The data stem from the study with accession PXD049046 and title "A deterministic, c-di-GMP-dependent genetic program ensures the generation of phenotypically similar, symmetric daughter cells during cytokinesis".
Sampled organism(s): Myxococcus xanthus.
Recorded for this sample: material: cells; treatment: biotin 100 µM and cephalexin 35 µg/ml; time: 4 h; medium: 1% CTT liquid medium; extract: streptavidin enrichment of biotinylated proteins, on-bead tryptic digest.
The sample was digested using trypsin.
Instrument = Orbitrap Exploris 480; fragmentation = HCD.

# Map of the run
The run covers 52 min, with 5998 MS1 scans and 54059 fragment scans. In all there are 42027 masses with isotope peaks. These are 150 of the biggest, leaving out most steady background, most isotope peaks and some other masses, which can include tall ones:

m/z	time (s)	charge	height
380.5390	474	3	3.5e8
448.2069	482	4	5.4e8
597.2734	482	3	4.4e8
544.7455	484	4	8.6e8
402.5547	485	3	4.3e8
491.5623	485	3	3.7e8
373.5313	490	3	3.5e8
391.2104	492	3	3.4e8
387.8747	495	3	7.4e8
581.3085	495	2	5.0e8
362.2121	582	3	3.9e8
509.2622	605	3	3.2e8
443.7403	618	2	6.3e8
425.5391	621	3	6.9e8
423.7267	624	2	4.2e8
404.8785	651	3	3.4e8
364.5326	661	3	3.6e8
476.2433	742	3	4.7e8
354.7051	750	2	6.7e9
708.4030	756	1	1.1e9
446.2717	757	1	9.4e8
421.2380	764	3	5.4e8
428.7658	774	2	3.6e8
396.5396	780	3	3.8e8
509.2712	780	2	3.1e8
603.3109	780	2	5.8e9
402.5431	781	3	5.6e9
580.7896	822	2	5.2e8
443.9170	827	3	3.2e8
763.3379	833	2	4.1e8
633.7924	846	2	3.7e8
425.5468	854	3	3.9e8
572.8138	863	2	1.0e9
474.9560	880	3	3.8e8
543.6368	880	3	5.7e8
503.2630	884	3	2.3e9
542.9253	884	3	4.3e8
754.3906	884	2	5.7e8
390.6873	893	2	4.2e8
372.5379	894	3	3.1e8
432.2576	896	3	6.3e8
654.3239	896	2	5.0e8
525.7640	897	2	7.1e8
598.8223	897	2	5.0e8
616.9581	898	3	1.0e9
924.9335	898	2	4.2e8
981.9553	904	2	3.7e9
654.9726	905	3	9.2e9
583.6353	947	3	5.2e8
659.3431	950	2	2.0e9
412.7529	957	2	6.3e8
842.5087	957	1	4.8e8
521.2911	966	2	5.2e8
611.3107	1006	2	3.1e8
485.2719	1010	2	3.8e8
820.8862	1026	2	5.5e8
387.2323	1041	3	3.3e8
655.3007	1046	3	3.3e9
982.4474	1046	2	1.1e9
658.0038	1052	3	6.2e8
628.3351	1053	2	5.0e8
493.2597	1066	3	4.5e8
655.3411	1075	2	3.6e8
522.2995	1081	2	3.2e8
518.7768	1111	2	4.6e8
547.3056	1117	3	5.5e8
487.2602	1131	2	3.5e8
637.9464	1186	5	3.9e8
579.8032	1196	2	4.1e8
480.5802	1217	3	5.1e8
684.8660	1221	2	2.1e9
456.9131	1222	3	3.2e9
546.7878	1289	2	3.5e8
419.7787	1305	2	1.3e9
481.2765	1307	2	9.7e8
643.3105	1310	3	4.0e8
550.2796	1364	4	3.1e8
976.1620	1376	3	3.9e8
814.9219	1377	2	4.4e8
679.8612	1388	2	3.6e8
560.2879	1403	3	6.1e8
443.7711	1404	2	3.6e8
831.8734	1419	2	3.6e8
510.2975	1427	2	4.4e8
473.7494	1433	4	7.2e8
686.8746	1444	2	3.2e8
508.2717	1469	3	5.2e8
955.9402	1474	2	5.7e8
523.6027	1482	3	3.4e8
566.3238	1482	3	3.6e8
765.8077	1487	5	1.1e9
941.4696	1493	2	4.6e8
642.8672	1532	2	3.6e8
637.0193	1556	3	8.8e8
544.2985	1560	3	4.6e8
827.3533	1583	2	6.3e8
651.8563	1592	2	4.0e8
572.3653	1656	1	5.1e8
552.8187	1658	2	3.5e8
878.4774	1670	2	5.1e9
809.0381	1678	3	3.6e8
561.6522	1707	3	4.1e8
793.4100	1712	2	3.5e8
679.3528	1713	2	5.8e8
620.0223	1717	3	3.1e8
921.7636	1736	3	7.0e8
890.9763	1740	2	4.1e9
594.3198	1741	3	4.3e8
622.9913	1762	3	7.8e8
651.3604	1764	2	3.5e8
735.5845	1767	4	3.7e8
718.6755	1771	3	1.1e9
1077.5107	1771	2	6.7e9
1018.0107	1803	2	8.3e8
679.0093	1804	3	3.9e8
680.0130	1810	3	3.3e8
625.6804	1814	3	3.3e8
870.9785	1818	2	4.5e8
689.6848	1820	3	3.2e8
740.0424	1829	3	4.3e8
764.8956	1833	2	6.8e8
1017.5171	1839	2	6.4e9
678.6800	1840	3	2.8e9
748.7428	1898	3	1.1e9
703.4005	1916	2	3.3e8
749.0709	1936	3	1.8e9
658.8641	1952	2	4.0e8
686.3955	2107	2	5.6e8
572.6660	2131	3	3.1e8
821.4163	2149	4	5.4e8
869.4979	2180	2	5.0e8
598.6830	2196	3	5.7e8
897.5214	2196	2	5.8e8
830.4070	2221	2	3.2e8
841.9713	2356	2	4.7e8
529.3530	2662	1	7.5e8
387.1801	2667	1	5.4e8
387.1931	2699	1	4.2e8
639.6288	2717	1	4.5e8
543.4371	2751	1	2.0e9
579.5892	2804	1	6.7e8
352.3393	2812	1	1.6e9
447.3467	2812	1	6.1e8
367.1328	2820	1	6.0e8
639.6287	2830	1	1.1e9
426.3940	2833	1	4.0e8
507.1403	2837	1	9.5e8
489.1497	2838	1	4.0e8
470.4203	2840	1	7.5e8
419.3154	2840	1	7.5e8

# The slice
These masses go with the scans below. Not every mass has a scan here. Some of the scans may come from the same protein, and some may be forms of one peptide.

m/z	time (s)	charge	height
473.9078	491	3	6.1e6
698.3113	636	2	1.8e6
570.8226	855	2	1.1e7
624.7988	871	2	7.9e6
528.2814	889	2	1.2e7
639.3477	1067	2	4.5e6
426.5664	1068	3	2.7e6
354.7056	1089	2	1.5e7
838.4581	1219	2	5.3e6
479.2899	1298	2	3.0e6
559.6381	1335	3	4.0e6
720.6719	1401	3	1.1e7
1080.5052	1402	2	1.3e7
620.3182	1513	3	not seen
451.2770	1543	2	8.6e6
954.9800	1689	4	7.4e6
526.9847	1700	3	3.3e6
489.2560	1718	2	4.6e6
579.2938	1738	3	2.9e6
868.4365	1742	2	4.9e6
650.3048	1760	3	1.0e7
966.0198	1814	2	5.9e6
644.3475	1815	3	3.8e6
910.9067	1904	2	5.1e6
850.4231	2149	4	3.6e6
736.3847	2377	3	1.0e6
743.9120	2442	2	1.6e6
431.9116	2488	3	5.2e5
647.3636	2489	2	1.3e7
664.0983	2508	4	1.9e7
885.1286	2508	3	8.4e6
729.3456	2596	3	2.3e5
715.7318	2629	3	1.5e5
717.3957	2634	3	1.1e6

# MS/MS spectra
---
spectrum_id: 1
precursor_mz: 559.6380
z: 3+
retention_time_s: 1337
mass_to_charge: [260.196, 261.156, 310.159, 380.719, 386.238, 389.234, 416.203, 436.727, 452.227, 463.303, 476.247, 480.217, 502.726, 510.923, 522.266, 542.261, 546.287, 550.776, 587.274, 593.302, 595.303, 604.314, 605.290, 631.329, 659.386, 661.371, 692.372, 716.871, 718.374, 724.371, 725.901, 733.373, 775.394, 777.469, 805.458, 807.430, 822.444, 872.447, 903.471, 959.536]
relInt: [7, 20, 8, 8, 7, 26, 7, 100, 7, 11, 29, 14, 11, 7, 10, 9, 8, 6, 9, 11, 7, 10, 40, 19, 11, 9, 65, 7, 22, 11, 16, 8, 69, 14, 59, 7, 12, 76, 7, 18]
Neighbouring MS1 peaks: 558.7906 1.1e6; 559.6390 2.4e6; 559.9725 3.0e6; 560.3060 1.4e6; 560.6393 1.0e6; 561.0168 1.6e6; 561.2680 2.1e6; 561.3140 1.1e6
Peptide call: VLLHNN[+0.9840]LPGLESQGGK
P(correct): 0.65
Also possible: VLLHN[+0.9840]NLPGLESQGGK [0.35]
Source protein: Transcription factor zinc-finger domain-containing protein (MXAN_4910, Q1D2Q6)
Fragments explained for the first candidate:
y3 +GGK: 261.156
y5 +SQ: 476.247
y6 +E: 605.290
y7 +L: 718.374
y8 +G: 775.394
y9 +P: 872.447
y9^2+: 436.727
b4: 463.303
b6 +NN[+0.9840]: 692.372
b7 +L: 805.458
b9 +PG: 959.536
y6-H2O: 587.274
internal-LHNN[+0.9840]: 480.217

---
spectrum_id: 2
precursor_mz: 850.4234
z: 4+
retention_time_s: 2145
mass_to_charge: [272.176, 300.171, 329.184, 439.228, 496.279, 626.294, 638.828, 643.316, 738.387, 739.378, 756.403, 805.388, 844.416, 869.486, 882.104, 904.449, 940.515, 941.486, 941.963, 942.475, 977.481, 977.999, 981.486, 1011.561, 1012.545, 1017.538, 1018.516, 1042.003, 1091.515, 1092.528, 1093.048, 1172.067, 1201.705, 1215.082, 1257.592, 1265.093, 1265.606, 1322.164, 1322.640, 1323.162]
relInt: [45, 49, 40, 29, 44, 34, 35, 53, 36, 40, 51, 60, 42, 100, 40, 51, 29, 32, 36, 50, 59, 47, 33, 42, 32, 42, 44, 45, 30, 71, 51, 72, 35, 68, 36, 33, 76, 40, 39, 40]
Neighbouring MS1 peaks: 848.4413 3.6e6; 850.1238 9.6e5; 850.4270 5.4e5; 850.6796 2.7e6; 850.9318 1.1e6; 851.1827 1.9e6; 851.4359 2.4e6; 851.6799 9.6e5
Peptide call: none found

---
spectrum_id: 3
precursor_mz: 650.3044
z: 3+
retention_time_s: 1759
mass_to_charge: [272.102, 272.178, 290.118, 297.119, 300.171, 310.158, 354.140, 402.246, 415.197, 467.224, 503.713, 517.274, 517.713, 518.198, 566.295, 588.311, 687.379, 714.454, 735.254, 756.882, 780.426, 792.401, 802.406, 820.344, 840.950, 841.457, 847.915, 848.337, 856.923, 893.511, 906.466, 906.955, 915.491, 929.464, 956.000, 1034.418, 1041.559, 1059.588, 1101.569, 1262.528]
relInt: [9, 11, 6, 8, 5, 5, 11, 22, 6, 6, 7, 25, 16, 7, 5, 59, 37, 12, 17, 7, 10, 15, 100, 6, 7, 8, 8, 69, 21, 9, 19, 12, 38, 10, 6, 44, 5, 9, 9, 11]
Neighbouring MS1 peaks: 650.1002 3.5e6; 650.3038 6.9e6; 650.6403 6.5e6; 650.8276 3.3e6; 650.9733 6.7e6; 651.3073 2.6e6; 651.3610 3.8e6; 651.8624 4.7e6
Peptide call: KC[+57.0215]GDC[+57.0215]GGLWIDVADLNR
P(correct): 0.99
Source protein: Transcription factor zinc-finger domain-containing protein (MXAN_4910, Q1D2Q6)
Peaks accounted for:
y3 +LNR: 402.246
y4 +D: 517.274
y5 +A: 588.311
y6 +V: 687.379
y7 +D: 802.406
y8 +I: 915.491
y9 +W: 1101.569
b7: 735.254
b8 +L: 848.337
b9 +W: 1034.418
b9^2+: 517.713
b11 +ID: 1262.528
a8: 820.344
internal-LW-CO: 272.178
internal-LW: 300.171
internal-WID: 415.197

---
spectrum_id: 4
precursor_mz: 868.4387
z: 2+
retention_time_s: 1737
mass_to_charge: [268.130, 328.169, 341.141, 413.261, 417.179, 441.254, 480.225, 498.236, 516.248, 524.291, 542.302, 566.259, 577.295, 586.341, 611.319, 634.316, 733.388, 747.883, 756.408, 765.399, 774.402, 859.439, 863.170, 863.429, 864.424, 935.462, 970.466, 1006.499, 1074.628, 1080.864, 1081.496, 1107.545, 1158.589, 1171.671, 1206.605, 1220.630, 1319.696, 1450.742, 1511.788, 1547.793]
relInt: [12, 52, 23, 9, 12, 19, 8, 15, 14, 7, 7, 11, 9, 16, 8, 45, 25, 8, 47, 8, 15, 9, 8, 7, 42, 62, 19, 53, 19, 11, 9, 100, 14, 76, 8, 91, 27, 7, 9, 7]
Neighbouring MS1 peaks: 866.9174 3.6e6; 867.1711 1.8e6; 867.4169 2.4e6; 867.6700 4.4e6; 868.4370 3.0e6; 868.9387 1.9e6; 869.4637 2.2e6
Peptide call: STPMVITAAMVGAETTR
P(correct): 0.99
Source protein: 3-keto-5-aminohexanoate cleavage protein (HNV28_02845, A0A4Y6CI68)
Peaks accounted for:
y5: 577.295
y6 +G: 634.316
y7 +V: 733.388
y8 +M: 864.424
y9 +A: 935.462
y10 +A: 1006.499
y11 +T: 1107.545
y12 +I: 1220.630
y13 +V: 1319.696
y14 +M: 1450.742
y15 +P: 1547.793
y15^2+: 774.402
b4: 417.179
b5 +V: 516.248
y15-H2O^2+: 765.399
b3-H2O: 268.130
b5-H2O: 498.236
b6-H2O: 611.319
precursor-H2O^2+: 859.439
internal-PMV: 328.169
internal-PMVI: 441.254
internal-PMVIT: 542.302

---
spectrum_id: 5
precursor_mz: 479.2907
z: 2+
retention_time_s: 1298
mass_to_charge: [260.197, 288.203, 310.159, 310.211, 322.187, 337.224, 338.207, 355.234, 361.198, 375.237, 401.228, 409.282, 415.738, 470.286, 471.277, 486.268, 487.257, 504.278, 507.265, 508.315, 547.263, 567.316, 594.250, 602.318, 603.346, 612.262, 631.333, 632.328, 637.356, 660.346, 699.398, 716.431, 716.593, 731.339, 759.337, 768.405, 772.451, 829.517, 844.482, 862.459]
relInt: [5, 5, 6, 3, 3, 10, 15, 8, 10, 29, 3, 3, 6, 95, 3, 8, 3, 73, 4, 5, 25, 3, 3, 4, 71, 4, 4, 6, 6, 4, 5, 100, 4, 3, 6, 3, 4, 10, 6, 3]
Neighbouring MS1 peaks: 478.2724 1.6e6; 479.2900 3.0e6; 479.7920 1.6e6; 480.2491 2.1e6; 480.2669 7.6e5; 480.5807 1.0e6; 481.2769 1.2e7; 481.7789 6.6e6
Peptide call: QLLVESLR
P(correct): 0.99
Source protein: DNA-binding regulatory protein (MXAN_1709, Q1DBL3)
Peaks accounted for:
y2 +LR: 288.203
y3 +S: 375.237
y4 +E: 504.278
y5 +V: 603.346
y6 +L: 716.431
y7 +L: 829.517
b3 +QLL: 355.234
y4-H2O: 486.268
y6-NH3: 699.398
b3-H2O: 337.224
b3-NH3: 338.207
precursor-H2O^2+: 470.286

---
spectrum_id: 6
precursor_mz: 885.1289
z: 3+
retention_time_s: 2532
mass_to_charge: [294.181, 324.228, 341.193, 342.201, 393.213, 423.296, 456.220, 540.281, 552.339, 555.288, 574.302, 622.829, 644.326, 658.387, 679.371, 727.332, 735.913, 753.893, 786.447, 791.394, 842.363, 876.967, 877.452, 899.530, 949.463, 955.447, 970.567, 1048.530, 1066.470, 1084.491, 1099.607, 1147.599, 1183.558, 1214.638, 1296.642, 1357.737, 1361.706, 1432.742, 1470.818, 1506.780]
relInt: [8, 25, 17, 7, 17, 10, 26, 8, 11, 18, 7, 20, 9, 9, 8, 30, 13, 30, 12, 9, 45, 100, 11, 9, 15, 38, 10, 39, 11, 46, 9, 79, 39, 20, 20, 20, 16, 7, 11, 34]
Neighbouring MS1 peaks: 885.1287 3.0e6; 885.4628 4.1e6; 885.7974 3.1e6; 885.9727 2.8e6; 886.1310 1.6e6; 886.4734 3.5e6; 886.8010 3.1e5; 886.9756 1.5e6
Peptide call: SKGEELFTGVVPILVELDGDVN[+0.9840]GHK
P(correct): 0.98
Source protein: Green fluorescent protein (GFP, P42212, Aequorea victoria)
Peaks accounted for:
y3 +GHK: 341.193
y4 +N[+0.9840]: 456.220
y5 +V: 555.288
y7 +GD: 727.332
y8 +D: 842.363
y9 +L: 955.447
y10 +E: 1084.491
y11 +V: 1183.558
y12 +L: 1296.642
y14 +PI: 1506.780
y14^2+: 753.893
b6: 644.326
b7 +F: 791.394
b9 +TG: 949.463
b10 +V: 1048.530
b11 +V: 1147.599
b11^2+: 574.302
b12^2+ +P: 622.829
b13 +I: 1357.737
b13^2+: 679.371
b14 +L: 1470.818
b14^2+: 735.913
y10-H2O: 1066.470
internal-PIL: 324.228
internal-LVE: 342.201
internal-VPIL: 423.296
internal-PILVE: 552.339

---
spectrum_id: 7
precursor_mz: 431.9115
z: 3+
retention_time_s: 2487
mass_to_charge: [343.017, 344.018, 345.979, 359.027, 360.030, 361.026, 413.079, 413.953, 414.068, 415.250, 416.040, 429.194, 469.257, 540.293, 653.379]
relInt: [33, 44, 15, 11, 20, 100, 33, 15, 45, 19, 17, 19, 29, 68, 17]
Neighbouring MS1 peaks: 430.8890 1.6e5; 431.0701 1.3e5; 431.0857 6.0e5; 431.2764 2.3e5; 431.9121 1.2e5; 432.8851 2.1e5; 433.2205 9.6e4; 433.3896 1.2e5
Peptide call: VAVEEIIAFFR
P(correct): 0.90
Source protein: Transcription factor zinc-finger domain-containing protein (MXAN_4910, Q1D2Q6)
Peaks accounted for:
y3 +FFR: 469.257
y4 +A: 540.293
y5 +I: 653.379

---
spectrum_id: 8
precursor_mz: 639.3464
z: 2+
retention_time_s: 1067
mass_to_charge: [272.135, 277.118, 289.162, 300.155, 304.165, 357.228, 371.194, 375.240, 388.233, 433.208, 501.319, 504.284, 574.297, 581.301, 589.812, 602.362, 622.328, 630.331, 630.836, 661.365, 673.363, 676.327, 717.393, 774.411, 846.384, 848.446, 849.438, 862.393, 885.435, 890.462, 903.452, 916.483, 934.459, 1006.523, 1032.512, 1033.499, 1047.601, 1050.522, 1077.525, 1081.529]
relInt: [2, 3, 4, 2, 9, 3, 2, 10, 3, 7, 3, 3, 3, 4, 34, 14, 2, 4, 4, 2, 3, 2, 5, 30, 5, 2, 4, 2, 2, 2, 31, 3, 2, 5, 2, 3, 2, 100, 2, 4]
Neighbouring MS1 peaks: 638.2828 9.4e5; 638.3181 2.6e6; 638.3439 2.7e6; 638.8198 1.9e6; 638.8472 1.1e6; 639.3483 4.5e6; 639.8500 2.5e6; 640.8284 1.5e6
Peptide call: VKFEGDTLVNR
P(correct): 0.99
Source protein: Green fluorescent protein (GFP, P42212, Aequorea victoria)
Peaks accounted for:
y2 +NR: 289.162
y3 +V: 388.233
y4 +L: 501.319
y5 +T: 602.362
y6 +D: 717.393
y7 +G: 774.411
y8 +E: 903.452
y9 +F: 1050.522
y10^2+ +K: 589.812
b3 +VKF: 375.240
b4 +E: 504.284
b6 +GD: 676.327
b8 +TL: 890.462
y2-NH3: 272.135
y8-H2O: 885.435
y9-H2O: 1032.512
y9-NH3: 1033.499
y10-NH3^2+: 581.301
b3-H2O: 357.228
precursor-NH3^2+: 630.836
internal-FE: 277.118

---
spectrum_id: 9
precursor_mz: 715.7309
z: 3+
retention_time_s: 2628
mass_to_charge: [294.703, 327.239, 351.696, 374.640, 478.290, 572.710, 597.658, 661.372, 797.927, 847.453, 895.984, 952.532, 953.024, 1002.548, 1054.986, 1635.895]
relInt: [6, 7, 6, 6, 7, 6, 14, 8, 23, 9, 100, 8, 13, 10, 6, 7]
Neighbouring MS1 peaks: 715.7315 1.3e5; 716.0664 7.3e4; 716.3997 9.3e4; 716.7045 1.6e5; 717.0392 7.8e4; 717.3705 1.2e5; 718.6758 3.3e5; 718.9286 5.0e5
Peptide call: AAVLPVSADIAFALVNDFRR
P(correct): 0.90
Source protein: Polyketide cyclase (MXAN_6187, Q1CZ55)
Peaks accounted for:
y3 +FRR: 478.290
y11^2+: 661.372
y14^2+ +SAD: 797.927
y15^2+ +V: 847.453
y16^2+ +P: 895.984
y17^2+ +L: 952.532

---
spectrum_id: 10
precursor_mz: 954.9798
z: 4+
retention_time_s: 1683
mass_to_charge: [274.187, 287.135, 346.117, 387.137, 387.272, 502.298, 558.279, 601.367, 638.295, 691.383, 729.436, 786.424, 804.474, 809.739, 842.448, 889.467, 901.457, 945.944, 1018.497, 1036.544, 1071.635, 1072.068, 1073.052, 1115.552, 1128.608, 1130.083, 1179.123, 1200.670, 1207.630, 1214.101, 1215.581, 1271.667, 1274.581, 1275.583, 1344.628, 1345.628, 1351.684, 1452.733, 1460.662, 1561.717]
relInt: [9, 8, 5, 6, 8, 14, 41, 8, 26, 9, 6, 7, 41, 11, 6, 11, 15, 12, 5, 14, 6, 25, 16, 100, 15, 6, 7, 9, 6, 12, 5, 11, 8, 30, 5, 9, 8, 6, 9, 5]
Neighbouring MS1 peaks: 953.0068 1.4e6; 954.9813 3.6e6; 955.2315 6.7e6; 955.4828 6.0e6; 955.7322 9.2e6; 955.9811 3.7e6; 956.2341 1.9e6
Peptide call: VLLHNNLPGLESQGGKVDAEALTGQC[+57.0215]PEC[+57.0215]QVDLVR
P(correct): 0.99
Source protein: Transcription factor zinc-finger domain-containing protein (MXAN_4910, Q1D2Q6)
Peaks accounted for:
y2 +VR: 274.187
y3 +L: 387.272
y4 +D: 502.298
y5 +V: 601.367
y8 +EC[+57.0215]Q: 1018.497
y9 +P: 1115.552
y9^2+: 558.279
y10 +C[+57.0215]: 1275.583
y10^2+: 638.295
y12 +GQ: 1460.662
y13 +T: 1561.717
b6: 691.383
b7 +L: 804.474
b10 +PGL: 1071.635
b11 +E: 1200.670
b20^2+: 1036.544
b21^2+ +A: 1072.068
b22^2+ +L: 1128.608
b23^2+ +T: 1179.123
b23^3+: 786.424
b24^2+ +G: 1207.630
b25^2+ +Q: 1271.667
b26^2+ +C[+57.0215]: 1351.684
b26^3+: 901.457
internal-TGQ: 287.135
internal-GQC[+57.0215]: 346.117

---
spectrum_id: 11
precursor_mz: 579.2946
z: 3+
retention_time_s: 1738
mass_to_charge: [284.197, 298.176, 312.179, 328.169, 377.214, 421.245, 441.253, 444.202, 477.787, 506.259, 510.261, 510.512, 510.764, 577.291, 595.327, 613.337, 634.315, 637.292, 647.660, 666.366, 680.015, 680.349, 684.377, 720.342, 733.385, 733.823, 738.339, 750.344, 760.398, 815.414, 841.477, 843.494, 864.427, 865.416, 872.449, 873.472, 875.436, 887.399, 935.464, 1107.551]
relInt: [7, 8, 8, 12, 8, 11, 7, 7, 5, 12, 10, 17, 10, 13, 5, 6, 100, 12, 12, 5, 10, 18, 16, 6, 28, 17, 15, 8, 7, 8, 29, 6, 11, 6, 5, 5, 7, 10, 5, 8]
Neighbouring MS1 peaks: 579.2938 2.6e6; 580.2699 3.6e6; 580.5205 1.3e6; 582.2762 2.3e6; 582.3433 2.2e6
The same neutral mass as scan 4, at another charge and at about the same time. Shared peaks include that scan's y5, y6, y7, y8, y9 and y11.
Peptide call: STPMVITAAMVGAETTR
P(correct): 0.99
Source protein: 3-keto-5-aminohexanoate cleavage protein (HNV28_02845, A0A4Y6CI68)
Peaks accounted for:
y3 +TTR: 377.214
y4 +E: 506.259
y5 +A: 577.291
y6 +G: 634.315
y7 +V: 733.385
y8 +M: 864.427
y9 +A: 935.464
y11 +TA: 1107.551
b9: 872.449
internal-PMV: 328.169
internal-PMVI: 441.253
internal-PMVITA: 613.337

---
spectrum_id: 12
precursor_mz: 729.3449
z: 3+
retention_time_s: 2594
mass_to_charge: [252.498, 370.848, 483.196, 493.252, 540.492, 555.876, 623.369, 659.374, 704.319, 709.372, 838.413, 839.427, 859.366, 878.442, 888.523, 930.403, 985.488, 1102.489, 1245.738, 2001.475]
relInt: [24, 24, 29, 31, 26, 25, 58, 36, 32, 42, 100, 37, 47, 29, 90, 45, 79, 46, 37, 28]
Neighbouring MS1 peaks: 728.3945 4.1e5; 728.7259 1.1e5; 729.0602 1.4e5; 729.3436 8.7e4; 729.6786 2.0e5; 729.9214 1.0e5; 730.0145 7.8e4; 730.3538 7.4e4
Peptide call: DHMVLLEFVTAAGITHGMDE
P(correct): 0.90
Source protein: Green fluorescent protein (GFP, P42212, Aequorea victoria)
Peaks accounted for:
y8: 859.366
y9 +A: 930.403
y11 +TA: 1102.489
b6: 709.372
b7 +E: 838.413
b8 +F: 985.488
b8^2+: 493.252

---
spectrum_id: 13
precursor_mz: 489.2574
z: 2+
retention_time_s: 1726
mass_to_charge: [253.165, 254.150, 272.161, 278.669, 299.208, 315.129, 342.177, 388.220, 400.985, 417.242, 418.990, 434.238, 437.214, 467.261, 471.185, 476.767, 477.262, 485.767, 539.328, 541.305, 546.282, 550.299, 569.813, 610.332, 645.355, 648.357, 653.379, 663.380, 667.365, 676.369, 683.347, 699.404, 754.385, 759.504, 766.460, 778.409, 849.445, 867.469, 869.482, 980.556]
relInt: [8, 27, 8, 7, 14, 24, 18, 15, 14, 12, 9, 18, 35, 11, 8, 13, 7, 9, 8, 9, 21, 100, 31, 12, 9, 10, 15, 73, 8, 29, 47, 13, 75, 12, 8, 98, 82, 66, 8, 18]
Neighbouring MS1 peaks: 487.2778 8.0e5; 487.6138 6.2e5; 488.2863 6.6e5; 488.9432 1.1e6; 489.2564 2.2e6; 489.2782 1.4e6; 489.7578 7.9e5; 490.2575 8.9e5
Peptide call: ENAILFDR
P(correct): 0.75
Source protein: Lipoprotein (BHS09_12535, A0AAE6FYW2), if the peptide is right
Peaks accounted for:
y3 +FDR: 437.214
y4 +L: 550.299
y5 +I: 663.380
b3 +ENA: 315.129
b5 +IL: 541.305

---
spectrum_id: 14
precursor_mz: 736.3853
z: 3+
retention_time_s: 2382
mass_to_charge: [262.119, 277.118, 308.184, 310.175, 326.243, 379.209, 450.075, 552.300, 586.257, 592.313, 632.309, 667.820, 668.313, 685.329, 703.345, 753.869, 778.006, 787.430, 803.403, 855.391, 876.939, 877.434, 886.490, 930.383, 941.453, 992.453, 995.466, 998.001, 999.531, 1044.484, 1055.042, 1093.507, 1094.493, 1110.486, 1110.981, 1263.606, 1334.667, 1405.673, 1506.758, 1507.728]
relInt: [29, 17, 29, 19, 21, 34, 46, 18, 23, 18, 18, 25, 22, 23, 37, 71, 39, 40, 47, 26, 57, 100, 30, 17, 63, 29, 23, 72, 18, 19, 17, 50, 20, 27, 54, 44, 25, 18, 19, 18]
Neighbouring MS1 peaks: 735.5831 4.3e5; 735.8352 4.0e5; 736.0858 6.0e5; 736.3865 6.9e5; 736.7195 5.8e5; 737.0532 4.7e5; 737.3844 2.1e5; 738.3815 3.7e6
Peptide call: VLLEFVTAAGITHGMDELYK
P(correct): 0.99
Source protein: Green fluorescent protein (GFP, P42212, Aequorea victoria)
Peaks accounted for:
y2 +YK: 310.175
y4 +EL: 552.300
y7 +GMD: 855.391
y8 +H: 992.453
y9 +T: 1093.507
y11 +GI: 1263.606
y11^2+: 632.309
y12 +A: 1334.667
y12^2+: 667.820
y13 +A: 1405.673
y13^2+: 703.345
y14^2+ +T: 753.869
y15^2+ +V: 803.403
y16^2+ +F: 876.939
y17^2+ +E: 941.453
y18^2+ +L: 998.001
b3 +VLL: 326.243
internal-EF: 277.118
y16^2+ iso1: 877.434

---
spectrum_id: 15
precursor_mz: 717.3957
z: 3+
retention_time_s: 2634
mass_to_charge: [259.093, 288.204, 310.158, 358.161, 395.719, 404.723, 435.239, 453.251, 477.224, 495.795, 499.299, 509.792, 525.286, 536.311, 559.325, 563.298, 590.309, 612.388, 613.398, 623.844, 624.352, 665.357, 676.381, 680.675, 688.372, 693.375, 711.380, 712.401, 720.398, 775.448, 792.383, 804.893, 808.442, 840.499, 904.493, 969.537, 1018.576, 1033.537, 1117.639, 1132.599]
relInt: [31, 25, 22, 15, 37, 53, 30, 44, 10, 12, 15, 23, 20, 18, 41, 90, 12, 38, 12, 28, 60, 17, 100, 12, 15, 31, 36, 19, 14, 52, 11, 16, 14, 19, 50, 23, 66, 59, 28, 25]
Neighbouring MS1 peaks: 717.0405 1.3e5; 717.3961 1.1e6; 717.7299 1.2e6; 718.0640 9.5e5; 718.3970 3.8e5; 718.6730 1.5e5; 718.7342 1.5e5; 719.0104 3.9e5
Peptide call: none found

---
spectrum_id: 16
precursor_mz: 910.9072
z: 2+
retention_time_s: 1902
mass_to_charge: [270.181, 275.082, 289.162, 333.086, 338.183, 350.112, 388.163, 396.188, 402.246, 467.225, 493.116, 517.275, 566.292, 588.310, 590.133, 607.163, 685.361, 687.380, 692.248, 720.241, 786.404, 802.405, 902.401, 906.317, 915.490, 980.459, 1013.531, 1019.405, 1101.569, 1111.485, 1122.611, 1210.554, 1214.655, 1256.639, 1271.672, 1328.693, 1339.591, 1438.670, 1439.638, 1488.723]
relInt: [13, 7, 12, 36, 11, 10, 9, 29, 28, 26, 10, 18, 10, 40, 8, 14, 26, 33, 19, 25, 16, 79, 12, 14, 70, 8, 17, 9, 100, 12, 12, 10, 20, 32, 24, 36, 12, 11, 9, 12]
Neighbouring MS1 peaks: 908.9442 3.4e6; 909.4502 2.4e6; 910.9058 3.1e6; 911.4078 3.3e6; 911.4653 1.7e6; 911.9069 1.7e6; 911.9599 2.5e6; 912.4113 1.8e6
Relative to scan 3, this peptide measures about 128.09 Da lighter. Shared peaks include that scan's y3, y4, y5, y6, y7, y8 and y9. Moved by the same mass: that scan's b7 to 607.163 (b6 here), b8 to 720.241 (b7 here), b9 to 906.317 (b8 here).
Peptide call: C[+57.0215]GDC[+57.0215]GGLWIDVADLNR
P(correct): 0.99
Source protein: Transcription factor zinc-finger domain-containing protein (MXAN_4910, Q1D2Q6)
Peaks accounted for:
y2 +NR: 289.162
y3 +L: 402.246
y4 +D: 517.275
y5 +A: 588.310
y6 +V: 687.380
y7 +D: 802.405
y8 +I: 915.490
y9 +W: 1101.569
y10 +L: 1214.655
y11 +G: 1271.672
y12 +G: 1328.693
y13 +C[+57.0215]: 1488.723
b3 +C[+57.0215]GD: 333.086
b4 +C[+57.0215]: 493.116
b6 +GG: 607.163
b7 +L: 720.241
b8 +W: 906.317
b9 +I: 1019.405
a7: 692.248
precursor-NH3^2+: 902.401
internal-C[+57.0215]GG: 275.082
internal-C[+57.0215]GGL: 388.163

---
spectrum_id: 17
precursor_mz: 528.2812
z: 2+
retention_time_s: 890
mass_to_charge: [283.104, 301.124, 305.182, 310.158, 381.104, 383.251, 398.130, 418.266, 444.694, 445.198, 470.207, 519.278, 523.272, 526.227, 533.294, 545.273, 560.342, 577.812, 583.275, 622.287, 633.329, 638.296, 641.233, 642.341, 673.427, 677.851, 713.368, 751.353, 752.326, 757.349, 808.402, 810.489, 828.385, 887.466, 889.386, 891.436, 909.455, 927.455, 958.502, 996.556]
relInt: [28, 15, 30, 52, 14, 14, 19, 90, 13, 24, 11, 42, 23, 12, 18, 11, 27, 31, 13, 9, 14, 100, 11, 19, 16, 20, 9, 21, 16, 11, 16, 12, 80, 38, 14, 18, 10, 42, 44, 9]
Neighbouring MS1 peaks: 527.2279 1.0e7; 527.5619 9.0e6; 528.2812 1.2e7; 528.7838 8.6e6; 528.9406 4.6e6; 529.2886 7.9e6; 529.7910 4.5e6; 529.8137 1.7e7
Peptide call: MPPQSLPGTK
P(correct): 0.35
Source protein: NAD-dependent epimerase (BHS09_07545, A0AAE6KR44), if the peptide is right
Peaks accounted for:
y3 +GTK: 305.182
b8: 808.402
b9 +T: 909.455
b9-H2O: 891.436
precursor-H2O^2+: 519.278

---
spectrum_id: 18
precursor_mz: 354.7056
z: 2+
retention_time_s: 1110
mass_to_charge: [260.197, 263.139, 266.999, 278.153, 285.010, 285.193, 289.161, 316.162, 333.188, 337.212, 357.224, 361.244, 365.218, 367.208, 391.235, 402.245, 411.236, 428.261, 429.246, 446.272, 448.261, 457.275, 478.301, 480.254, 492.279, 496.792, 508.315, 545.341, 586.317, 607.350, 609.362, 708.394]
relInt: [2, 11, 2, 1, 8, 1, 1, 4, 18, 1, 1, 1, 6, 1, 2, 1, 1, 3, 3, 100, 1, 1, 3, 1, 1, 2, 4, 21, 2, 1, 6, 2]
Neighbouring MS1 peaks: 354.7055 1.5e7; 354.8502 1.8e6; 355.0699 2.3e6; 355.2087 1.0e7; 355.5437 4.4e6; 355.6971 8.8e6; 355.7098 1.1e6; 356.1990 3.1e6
Peptide call: TGKGFAK
P(correct): 0.25
Source protein: Fatty acid desaturase (HNV28_14135, A0A7Y4IJ12), if the peptide is right
Peaks accounted for:
y3 +FAK: 365.218
y6 +GKG: 607.350
Probably co-isolated: AGKVTELFAK (3+), giving b5 457.275, y4 478.301, b6 586.317, y6 708.394

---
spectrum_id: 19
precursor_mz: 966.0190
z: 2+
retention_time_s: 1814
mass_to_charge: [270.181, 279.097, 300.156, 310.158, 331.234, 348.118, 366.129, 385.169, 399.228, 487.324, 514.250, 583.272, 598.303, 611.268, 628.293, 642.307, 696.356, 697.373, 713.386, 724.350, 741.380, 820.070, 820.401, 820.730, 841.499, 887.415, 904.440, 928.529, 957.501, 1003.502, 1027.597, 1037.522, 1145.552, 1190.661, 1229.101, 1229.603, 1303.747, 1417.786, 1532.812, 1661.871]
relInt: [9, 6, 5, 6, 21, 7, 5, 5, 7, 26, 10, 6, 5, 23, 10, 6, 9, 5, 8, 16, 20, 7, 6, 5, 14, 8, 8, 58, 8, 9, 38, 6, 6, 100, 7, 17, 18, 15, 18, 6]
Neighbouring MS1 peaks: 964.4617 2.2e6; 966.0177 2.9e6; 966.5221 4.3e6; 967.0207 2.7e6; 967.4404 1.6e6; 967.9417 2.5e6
Peptide call: VGLEDNIYVSK[+226.0776]GVLAK
P(correct): 0.90
Source protein: 3-keto-5-aminohexanoate cleavage protein (HNV28_02845, A0A4Y6CI68)
Peaks accounted for:
y3 +LAK: 331.234
y5 +GV: 487.324
y6 +K[+226.0776]: 841.499
y7 +S: 928.529
y8 +V: 1027.597
y9 +Y: 1190.661
y10 +I: 1303.747
y11 +N: 1417.786
y12 +D: 1532.812
y13 +E: 1661.871
b3 +VGL: 270.181
b4 +E: 399.228
b5 +D: 514.250
b6 +N: 628.293
b7 +I: 741.380
b8 +Y: 904.440
b9 +V: 1003.502
b6-NH3: 611.268
b7-NH3: 724.350
b8-NH3: 887.415
a7: 713.386
precursor-NH3^2+: 957.501
internal-GLE: 300.156
internal-VSK[+226.0776]G: 598.303

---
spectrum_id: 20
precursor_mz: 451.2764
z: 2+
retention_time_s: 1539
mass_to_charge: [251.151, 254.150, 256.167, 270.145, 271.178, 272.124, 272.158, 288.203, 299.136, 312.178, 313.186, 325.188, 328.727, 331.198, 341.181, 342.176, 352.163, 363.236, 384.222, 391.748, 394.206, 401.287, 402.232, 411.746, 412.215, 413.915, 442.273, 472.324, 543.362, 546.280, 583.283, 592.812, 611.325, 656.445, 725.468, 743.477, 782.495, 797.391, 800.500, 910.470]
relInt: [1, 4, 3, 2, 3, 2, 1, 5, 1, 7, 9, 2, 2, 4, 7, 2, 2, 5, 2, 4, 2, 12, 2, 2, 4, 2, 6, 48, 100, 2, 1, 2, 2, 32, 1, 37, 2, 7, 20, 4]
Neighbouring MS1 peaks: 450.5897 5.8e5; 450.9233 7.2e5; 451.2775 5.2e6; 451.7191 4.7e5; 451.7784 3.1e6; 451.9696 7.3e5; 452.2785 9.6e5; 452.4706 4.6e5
Peptide call: TGSLAALLR
P(correct): 0.99
Source protein: DNA-binding regulatory protein (MXAN_1709, Q1DBL3)
Peaks accounted for:
y2 +LR: 288.203
y3 +L: 401.287
y4 +A: 472.324
y5 +A: 543.362
y6 +L: 656.445
y6^2+: 328.727
y7 +S: 743.477
y8 +G: 800.500
y2-NH3: 271.178
y7-H2O: 725.468
y7-H2O^2+: 363.236
y8-H2O: 782.495
y8-H2O^2+: 391.748
b4-H2O: 341.181
b5-H2O: 412.215
precursor-H2O^2+: 442.273
internal-LAA: 256.167

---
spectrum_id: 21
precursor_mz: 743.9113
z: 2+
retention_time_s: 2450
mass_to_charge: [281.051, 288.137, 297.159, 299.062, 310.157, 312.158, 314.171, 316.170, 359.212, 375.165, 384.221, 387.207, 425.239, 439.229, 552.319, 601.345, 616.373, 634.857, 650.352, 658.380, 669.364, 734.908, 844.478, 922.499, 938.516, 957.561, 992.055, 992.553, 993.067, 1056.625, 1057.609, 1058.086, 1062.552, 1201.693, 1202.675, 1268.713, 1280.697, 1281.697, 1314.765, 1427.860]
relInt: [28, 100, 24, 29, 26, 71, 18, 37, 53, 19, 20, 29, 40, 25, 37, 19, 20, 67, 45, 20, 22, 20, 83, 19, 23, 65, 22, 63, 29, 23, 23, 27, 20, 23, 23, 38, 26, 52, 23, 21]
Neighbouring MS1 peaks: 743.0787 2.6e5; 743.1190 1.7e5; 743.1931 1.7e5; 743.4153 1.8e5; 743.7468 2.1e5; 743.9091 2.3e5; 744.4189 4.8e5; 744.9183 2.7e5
Peptide call: AFPDVLVEVADLAK
P(correct): 0.90
Source protein: tRNA-2-methylthio-N(6)-dimethylallyladenosine synthase (miaB, Q1D5V7)
Peaks accounted for:
y6: 616.373
y8 +VE: 844.478
y9 +L: 957.561
y10 +V: 1056.625
y12 +PD: 1268.713
y12^2+: 634.857
b3 +AFP: 316.170
precursor-H2O^2+: 734.908
internal-PDV: 312.158
internal-PDVL: 425.239

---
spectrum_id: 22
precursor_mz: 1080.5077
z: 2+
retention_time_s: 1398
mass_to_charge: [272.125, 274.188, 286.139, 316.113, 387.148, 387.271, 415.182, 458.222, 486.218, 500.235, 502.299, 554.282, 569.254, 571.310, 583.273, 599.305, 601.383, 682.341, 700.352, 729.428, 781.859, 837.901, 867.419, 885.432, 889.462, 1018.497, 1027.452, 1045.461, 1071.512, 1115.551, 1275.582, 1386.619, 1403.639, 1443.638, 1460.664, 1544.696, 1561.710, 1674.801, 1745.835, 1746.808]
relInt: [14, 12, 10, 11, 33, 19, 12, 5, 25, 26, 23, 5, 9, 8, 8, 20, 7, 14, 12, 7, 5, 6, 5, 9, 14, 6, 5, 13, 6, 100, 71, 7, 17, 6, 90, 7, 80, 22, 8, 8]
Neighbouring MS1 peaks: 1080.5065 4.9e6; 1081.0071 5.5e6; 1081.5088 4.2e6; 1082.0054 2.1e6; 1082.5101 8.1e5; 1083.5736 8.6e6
Compared with scan 10, the neutral mass is about 1656.89 Da lighter. Shared peaks include scan 10's y2, y3, y4, y8, y9, y10, y12 and y13.
Peptide call: VDAEALTGQC[+57.0215]PEC[+57.0215]QVDLVR
P(correct): 0.99
Source protein: Transcription factor zinc-finger domain-containing protein (MXAN_4910, Q1D2Q6)
Peaks accounted for:
y2 +VR: 274.188
y3 +L: 387.271
y4 +D: 502.299
y6 +QV: 729.428
y7 +C[+57.0215]: 889.462
y8 +E: 1018.497
y9 +P: 1115.551
y10 +C[+57.0215]: 1275.582
y11 +Q: 1403.639
y12 +G: 1460.664
y13 +T: 1561.710
y14 +L: 1674.801
y14^2+: 837.901
y15 +A: 1745.835
b3 +VDA: 286.139
b4 +E: 415.182
b5 +A: 486.218
b6 +L: 599.305
b7 +T: 700.352
b9 +GQ: 885.432
b10 +C[+57.0215]: 1045.461
y11-NH3: 1386.619
y12-NH3: 1443.638
y13-NH3: 1544.696
b7-H2O: 682.341
b9-H2O: 867.419
b10-H2O: 1027.452
a5: 458.222
a6: 571.310
internal-AEA: 272.125
internal-DAE: 316.113
internal-DAEA: 387.148

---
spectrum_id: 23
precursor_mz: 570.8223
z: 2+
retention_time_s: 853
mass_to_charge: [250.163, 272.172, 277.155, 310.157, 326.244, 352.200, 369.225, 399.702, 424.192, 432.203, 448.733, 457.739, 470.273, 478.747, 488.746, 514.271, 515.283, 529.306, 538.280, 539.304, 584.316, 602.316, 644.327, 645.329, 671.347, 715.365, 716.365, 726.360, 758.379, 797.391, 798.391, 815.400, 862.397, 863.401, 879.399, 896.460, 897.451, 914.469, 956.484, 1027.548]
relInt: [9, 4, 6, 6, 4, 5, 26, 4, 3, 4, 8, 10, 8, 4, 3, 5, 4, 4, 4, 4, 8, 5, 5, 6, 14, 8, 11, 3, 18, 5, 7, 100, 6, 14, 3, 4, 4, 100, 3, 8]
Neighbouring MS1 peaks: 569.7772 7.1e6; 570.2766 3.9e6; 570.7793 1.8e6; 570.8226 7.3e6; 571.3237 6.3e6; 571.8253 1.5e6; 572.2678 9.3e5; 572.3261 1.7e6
Peptide call: LLVGSSNTPPR
P(correct): 0.99
Source protein: DNA-binding regulatory protein (MXAN_1709, Q1DBL3)
Peaks accounted for:
y2 +PR: 272.172
y3 +P: 369.225
y4 +T: 470.273
y5 +N: 584.316
y6 +S: 671.347
y7 +S: 758.379
y8 +G: 815.400
y9 +V: 914.469
y9^2+: 457.739
y10 +L: 1027.548
b3 +LLV: 326.244
y3-NH3: 352.200
y8-H2O: 797.391
y9-H2O: 896.460
y9-NH3: 897.451
y9-H2O^2+: 448.733

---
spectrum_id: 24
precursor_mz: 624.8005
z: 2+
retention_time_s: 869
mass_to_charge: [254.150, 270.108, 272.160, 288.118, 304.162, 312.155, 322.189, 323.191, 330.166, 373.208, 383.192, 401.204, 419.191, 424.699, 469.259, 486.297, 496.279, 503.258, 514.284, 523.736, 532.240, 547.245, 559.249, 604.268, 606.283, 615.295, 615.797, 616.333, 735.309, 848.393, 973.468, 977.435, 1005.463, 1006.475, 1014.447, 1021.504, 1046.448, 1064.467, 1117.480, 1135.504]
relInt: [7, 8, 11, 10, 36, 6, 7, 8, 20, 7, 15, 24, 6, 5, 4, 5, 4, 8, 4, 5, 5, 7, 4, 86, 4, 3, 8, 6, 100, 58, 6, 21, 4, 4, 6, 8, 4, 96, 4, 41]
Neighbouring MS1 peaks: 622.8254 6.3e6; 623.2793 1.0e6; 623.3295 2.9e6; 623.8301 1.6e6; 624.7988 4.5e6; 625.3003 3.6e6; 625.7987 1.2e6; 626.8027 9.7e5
Peptide call: IASELMGQDER
P(correct): 0.99
Source protein: DNA-binding regulatory protein (MXAN_1709, Q1DBL3)
Peaks accounted for:
y2 +ER: 304.162
y3 +D: 419.191
y4 +Q: 547.245
y5 +G: 604.268
y6 +M: 735.309
y7 +L: 848.393
y7^2+: 424.699
y8 +E: 977.435
y9 +S: 1064.467
y10 +A: 1135.504
b3 +IAS: 272.160
b4 +E: 401.204
b5 +L: 514.284
y9-H2O: 1046.448
y9-H2O^2+: 523.736
y10-H2O^2+: 559.249
b3-H2O: 254.150
b4-H2O: 383.192
b5-H2O: 496.279
a4: 373.208
precursor-H2O^2+: 615.797
internal-ASE-H2O: 270.108
internal-ASE: 288.118
internal-SEL-H2O: 312.155
internal-SEL: 330.166

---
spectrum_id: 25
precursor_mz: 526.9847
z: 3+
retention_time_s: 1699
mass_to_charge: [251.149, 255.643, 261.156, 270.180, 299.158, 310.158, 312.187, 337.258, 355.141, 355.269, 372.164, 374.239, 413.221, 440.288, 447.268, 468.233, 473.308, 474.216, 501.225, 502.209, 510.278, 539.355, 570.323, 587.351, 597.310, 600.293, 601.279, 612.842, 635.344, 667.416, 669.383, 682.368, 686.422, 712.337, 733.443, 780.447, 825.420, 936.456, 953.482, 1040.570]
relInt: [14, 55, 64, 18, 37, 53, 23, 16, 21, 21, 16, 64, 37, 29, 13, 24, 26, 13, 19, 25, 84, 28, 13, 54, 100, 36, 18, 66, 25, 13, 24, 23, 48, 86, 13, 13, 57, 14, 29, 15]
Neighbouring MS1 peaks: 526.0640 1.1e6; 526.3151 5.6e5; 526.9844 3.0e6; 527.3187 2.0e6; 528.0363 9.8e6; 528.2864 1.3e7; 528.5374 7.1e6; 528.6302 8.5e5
Peptide call: LKLPSK[+226.0776]VNVLGGK
P(correct): 0.90
Source protein: NAD-dependent epimerase (BHS09_07545, A0AAE6KR44)
Peaks accounted for:
y3 +GGK: 261.156
y4 +L: 374.239
y5 +V: 473.308
y6 +N: 587.351
y7 +V: 686.422
y10^2+ +PSK[+226.0776]: 612.842
y11^2+ +L: 669.383
b3 +LKL: 355.269
b5 +PS: 539.355
b5^2+: 270.180
b6^2+ +K[+226.0776]: 447.268
y6-NH3: 570.323
b3-H2O: 337.258

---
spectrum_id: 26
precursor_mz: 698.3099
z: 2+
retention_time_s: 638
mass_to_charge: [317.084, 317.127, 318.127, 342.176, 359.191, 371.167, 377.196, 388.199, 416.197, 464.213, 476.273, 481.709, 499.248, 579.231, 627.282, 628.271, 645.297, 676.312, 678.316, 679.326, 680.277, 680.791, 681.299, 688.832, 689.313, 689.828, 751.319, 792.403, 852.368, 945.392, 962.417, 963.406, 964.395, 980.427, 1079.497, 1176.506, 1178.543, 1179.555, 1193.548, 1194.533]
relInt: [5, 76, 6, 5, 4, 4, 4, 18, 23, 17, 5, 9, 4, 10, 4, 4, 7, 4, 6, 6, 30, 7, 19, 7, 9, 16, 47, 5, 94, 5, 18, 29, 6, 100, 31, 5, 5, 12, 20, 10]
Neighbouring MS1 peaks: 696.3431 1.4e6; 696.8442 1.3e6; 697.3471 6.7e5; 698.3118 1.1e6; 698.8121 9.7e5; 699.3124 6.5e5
Peptide call: FERTDAEDEQR
P(correct): 0.60
Source protein: Peptide ABC transporter substrate-binding protein (BHS09_32860, A0AAE6G5J8), if the peptide is right
Peaks accounted for:
y8: 963.406
b8: 964.395
y8-H2O: 945.392
b3-NH3: 416.197
precursor-H2O^2+: 689.313

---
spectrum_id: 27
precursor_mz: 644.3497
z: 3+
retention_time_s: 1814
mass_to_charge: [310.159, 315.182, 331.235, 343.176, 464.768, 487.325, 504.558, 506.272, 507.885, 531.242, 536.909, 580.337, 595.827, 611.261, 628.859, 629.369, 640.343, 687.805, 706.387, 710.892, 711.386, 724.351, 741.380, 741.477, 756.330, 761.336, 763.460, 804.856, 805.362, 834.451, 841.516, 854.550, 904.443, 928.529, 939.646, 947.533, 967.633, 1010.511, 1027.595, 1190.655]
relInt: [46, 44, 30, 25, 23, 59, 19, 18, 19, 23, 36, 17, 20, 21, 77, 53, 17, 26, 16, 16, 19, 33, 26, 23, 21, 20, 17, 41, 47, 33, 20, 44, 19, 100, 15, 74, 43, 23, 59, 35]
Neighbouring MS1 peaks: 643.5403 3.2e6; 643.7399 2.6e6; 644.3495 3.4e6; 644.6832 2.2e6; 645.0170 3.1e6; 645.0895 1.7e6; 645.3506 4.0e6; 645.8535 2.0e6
Peptide call: VGLEDNIYVSK[+226.0776]GVLAK
P(correct): 0.40
Source protein: 3-keto-5-aminohexanoate cleavage protein (HNV28_02845, A0A4Y6CI68), if the peptide is right
Peaks accounted for:
y3 +LAK: 331.235
y5 +GV: 487.325
y7 +SK[+226.0776]: 928.529
y7^2+: 464.768
y8 +V: 1027.595
y9 +Y: 1190.655
y9^2+: 595.827
b7: 741.380
b8 +Y: 904.443
b6-NH3: 611.261
b7-NH3: 724.351

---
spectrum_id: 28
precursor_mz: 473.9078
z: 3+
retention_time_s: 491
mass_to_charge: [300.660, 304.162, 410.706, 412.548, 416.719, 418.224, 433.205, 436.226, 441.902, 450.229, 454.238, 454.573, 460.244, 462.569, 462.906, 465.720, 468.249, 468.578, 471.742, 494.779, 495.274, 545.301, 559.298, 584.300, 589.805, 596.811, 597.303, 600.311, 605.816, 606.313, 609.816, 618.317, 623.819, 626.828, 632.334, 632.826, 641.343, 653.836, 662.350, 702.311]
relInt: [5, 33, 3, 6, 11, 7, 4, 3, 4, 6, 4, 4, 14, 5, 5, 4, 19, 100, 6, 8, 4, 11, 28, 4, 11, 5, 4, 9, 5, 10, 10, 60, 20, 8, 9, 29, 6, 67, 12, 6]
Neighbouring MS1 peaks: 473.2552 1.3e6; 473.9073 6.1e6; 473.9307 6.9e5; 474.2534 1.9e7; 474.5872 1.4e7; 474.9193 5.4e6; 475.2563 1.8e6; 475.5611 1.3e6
Peptide call: AHGREPATPEQAR
P(correct): 0.60
Source protein: 3-keto-5-aminohexanoate cleavage protein (HNV28_02845, A0A4Y6CI68), if the peptide is right
Peaks accounted for:
y5: 600.311
y5^2+: 300.660
y11^2+: 606.313
b8^2+: 410.706
y11-H2O^2+: 597.303
b9-H2O^2+: 450.229

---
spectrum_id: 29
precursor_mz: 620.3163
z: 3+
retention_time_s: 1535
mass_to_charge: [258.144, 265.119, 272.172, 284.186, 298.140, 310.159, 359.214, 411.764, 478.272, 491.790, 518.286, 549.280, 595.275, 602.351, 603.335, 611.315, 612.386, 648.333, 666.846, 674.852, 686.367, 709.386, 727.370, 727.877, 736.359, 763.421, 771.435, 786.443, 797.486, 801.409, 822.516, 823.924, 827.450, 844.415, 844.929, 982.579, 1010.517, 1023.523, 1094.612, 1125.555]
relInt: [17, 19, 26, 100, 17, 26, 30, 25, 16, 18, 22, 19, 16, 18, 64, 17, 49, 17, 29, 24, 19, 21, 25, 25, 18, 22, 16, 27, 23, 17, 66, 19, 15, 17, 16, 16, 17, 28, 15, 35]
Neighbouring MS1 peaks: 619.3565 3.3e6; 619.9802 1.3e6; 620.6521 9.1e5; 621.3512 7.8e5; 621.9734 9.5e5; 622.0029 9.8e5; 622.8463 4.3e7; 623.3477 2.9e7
Peptide call: no reliable match

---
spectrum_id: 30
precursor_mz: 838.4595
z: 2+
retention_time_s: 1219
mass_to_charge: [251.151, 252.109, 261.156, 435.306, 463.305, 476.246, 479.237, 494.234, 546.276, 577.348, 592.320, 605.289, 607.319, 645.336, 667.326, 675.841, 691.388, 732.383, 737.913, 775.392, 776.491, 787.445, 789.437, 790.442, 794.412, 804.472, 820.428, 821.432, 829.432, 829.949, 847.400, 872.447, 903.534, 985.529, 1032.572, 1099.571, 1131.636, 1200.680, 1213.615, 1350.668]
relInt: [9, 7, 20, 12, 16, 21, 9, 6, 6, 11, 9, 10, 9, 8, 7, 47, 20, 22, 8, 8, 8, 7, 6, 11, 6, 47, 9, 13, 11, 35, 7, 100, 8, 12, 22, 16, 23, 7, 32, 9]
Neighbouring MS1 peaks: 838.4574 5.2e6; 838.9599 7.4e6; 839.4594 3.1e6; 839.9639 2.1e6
Compared with scan 10, this peptide measures about 2140.99 Da lighter. Recurring here: that scan's b6, b7 and b11.
Peptide call: VLLHNNLPGLESQGGK
P(correct): 0.99
Source protein: Transcription factor zinc-finger domain-containing protein (MXAN_4910, Q1D2Q6)
Peaks accounted for:
y3 +GGK: 261.156
y5 +SQ: 476.246
y6 +E: 605.289
y8 +GL: 775.392
y9 +P: 872.447
y10 +L: 985.529
y11 +N: 1099.571
y12 +N: 1213.615
y13 +H: 1350.668
y13^2+: 675.841
y14^2+ +L: 732.383
b4: 463.305
b5 +N: 577.348
b6 +N: 691.388
b7 +L: 804.472
b11: 1200.680
y13-NH3^2+: 667.326
b7-NH3: 787.445
a4: 435.306
precursor-NH3^2+: 829.949
internal-LH: 251.151
internal-HN: 252.109
internal-LHNN: 479.237
Probably co-isolated: AMGASKVELLTAGTTAR (2+), giving b7 645.336, y8 790.442, y10 1032.572, y11 1131.636

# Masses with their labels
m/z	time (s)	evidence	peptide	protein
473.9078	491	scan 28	AHGREPATPEQAR (uncertain)	3-keto-5-aminohexanoate cleavage protein (A0A4Y6CI68), if the peptide is right
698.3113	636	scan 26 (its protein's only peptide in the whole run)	FERTDAEDEQR (uncertain)	Peptide ABC transporter substrate-binding protein (A0AAE6G5J8), if the peptide is right (rests on one peptide)
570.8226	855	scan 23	LLVGSSNTPPR	DNA-binding regulatory protein (Q1DBL3)
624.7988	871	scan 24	IASELMGQDER	DNA-binding regulatory protein (Q1DBL3)
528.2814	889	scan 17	MPPQSLPGTK (only a guess)	NAD-dependent epimerase (A0AAE6KR44), if the peptide is right
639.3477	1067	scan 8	VKFEGDTLVNR	GFP
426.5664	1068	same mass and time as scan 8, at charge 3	VKFEGDTLVNR	GFP
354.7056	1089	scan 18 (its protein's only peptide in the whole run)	TGKGFAK (only a guess)	Fatty acid desaturase (A0A7Y4IJ12), if the peptide is right (rests on one peptide)
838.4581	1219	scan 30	VLLHNNLPGLESQGGK	Transcription factor zinc-finger domain-containing protein (Q1D2Q6)
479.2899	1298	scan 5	QLLVESLR	DNA-binding regulatory protein (Q1DBL3)
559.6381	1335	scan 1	VLLHNN[+0.9840]LPGLESQGGK (site uncertain)	Transcription factor zinc-finger domain-containing protein (Q1D2Q6)
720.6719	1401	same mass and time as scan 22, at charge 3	VDAEALTGQC[+57.0215]PEC[+57.0215]QVDLVR	Transcription factor zinc-finger domain-containing protein (Q1D2Q6)
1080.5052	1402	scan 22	VDAEALTGQC[+57.0215]PEC[+57.0215]QVDLVR	Transcription factor zinc-finger domain-containing protein (Q1D2Q6)
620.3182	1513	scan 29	no label	-
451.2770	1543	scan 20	TGSLAALLR	DNA-binding regulatory protein (Q1DBL3)
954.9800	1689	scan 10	VLLHNNLPGLESQGGKVDAEALTGQC[+57.0215]PEC[+57.0215]QVDLVR	Transcription factor zinc-finger domain-containing protein (Q1D2Q6)
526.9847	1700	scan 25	LKLPSK[+226.0776]VNVLGGK	NAD-dependent epimerase (A0AAE6KR44)
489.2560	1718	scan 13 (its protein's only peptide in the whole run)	ENAILFDR (uncertain)	Lipoprotein (A0AAE6FYW2), if the peptide is right (rests on one peptide)
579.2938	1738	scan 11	STPMVITAAMVGAETTR	3-keto-5-aminohexanoate cleavage protein (A0A4Y6CI68)
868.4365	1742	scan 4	STPMVITAAMVGAETTR	3-keto-5-aminohexanoate cleavage protein (A0A4Y6CI68)
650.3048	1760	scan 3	KC[+57.0215]GDC[+57.0215]GGLWIDVADLNR	Transcription factor zinc-finger domain-containing protein (Q1D2Q6)
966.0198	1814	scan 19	VGLEDNIYVSK[+226.0776]GVLAK	3-keto-5-aminohexanoate cleavage protein (A0A4Y6CI68)
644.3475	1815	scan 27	VGLEDNIYVSK[+226.0776]GVLAK (only a guess)	3-keto-5-aminohexanoate cleavage protein (A0A4Y6CI68), if the peptide is right
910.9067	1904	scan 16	C[+57.0215]GDC[+57.0215]GGLWIDVADLNR	Transcription factor zinc-finger domain-containing protein (Q1D2Q6)
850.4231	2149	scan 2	no label	-
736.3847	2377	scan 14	VLLEFVTAAGITHGMDELYK	GFP
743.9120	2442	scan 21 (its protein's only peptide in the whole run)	AFPDVLVEVADLAK	miaB (rests on one peptide)
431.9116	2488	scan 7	VAVEEIIAFFR	Transcription factor zinc-finger domain-containing protein (Q1D2Q6)
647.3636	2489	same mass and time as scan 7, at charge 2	VAVEEIIAFFR	Transcription factor zinc-finger domain-containing protein (Q1D2Q6)
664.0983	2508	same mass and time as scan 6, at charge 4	SKGEELFTGVVPILVELDGDVN[+0.9840]GHK	GFP
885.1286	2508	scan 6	SKGEELFTGVVPILVELDGDVN[+0.9840]GHK	GFP
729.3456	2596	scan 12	DHMVLLEFVTAAGITHGMDE	GFP
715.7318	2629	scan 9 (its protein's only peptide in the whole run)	AAVLPVSADIAFALVNDFRR	Polyketide cyclase (Q1CZ55) (rests on one peptide)
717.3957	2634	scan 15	no label	-

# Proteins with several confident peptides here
- Scans 1, 3, 7, 10, 16, 22 and 30: 6 peptides of Transcription factor zinc-finger domain-containing protein (MXAN_4910, Q1D2Q6). These scans cover residues 22-73 and 108-118 of its 129 residues.
- Scans 4, 11 and 19: 2 peptides of 3-keto-5-aminohexanoate cleavage protein (HNV28_02845, A0A4Y6CI68). These scans cover residues 2-18 and 227-242 of its 275 residues. Scans 27 and 28 may belong here too.
- Scans 5, 20, 23 and 24: 4 peptides of DNA-binding regulatory protein (MXAN_1709, Q1DBL3). These scans cover residues 7-15, 130-140, 161-171 and 202-209 of its 297 residues.
- Scans 6, 8, 12 and 14: 4 peptides of Green fluorescent protein (GFP, P42212, Aequorea victoria). These scans cover residues 2-26, 112-122 and 216-238 of its 238 residues.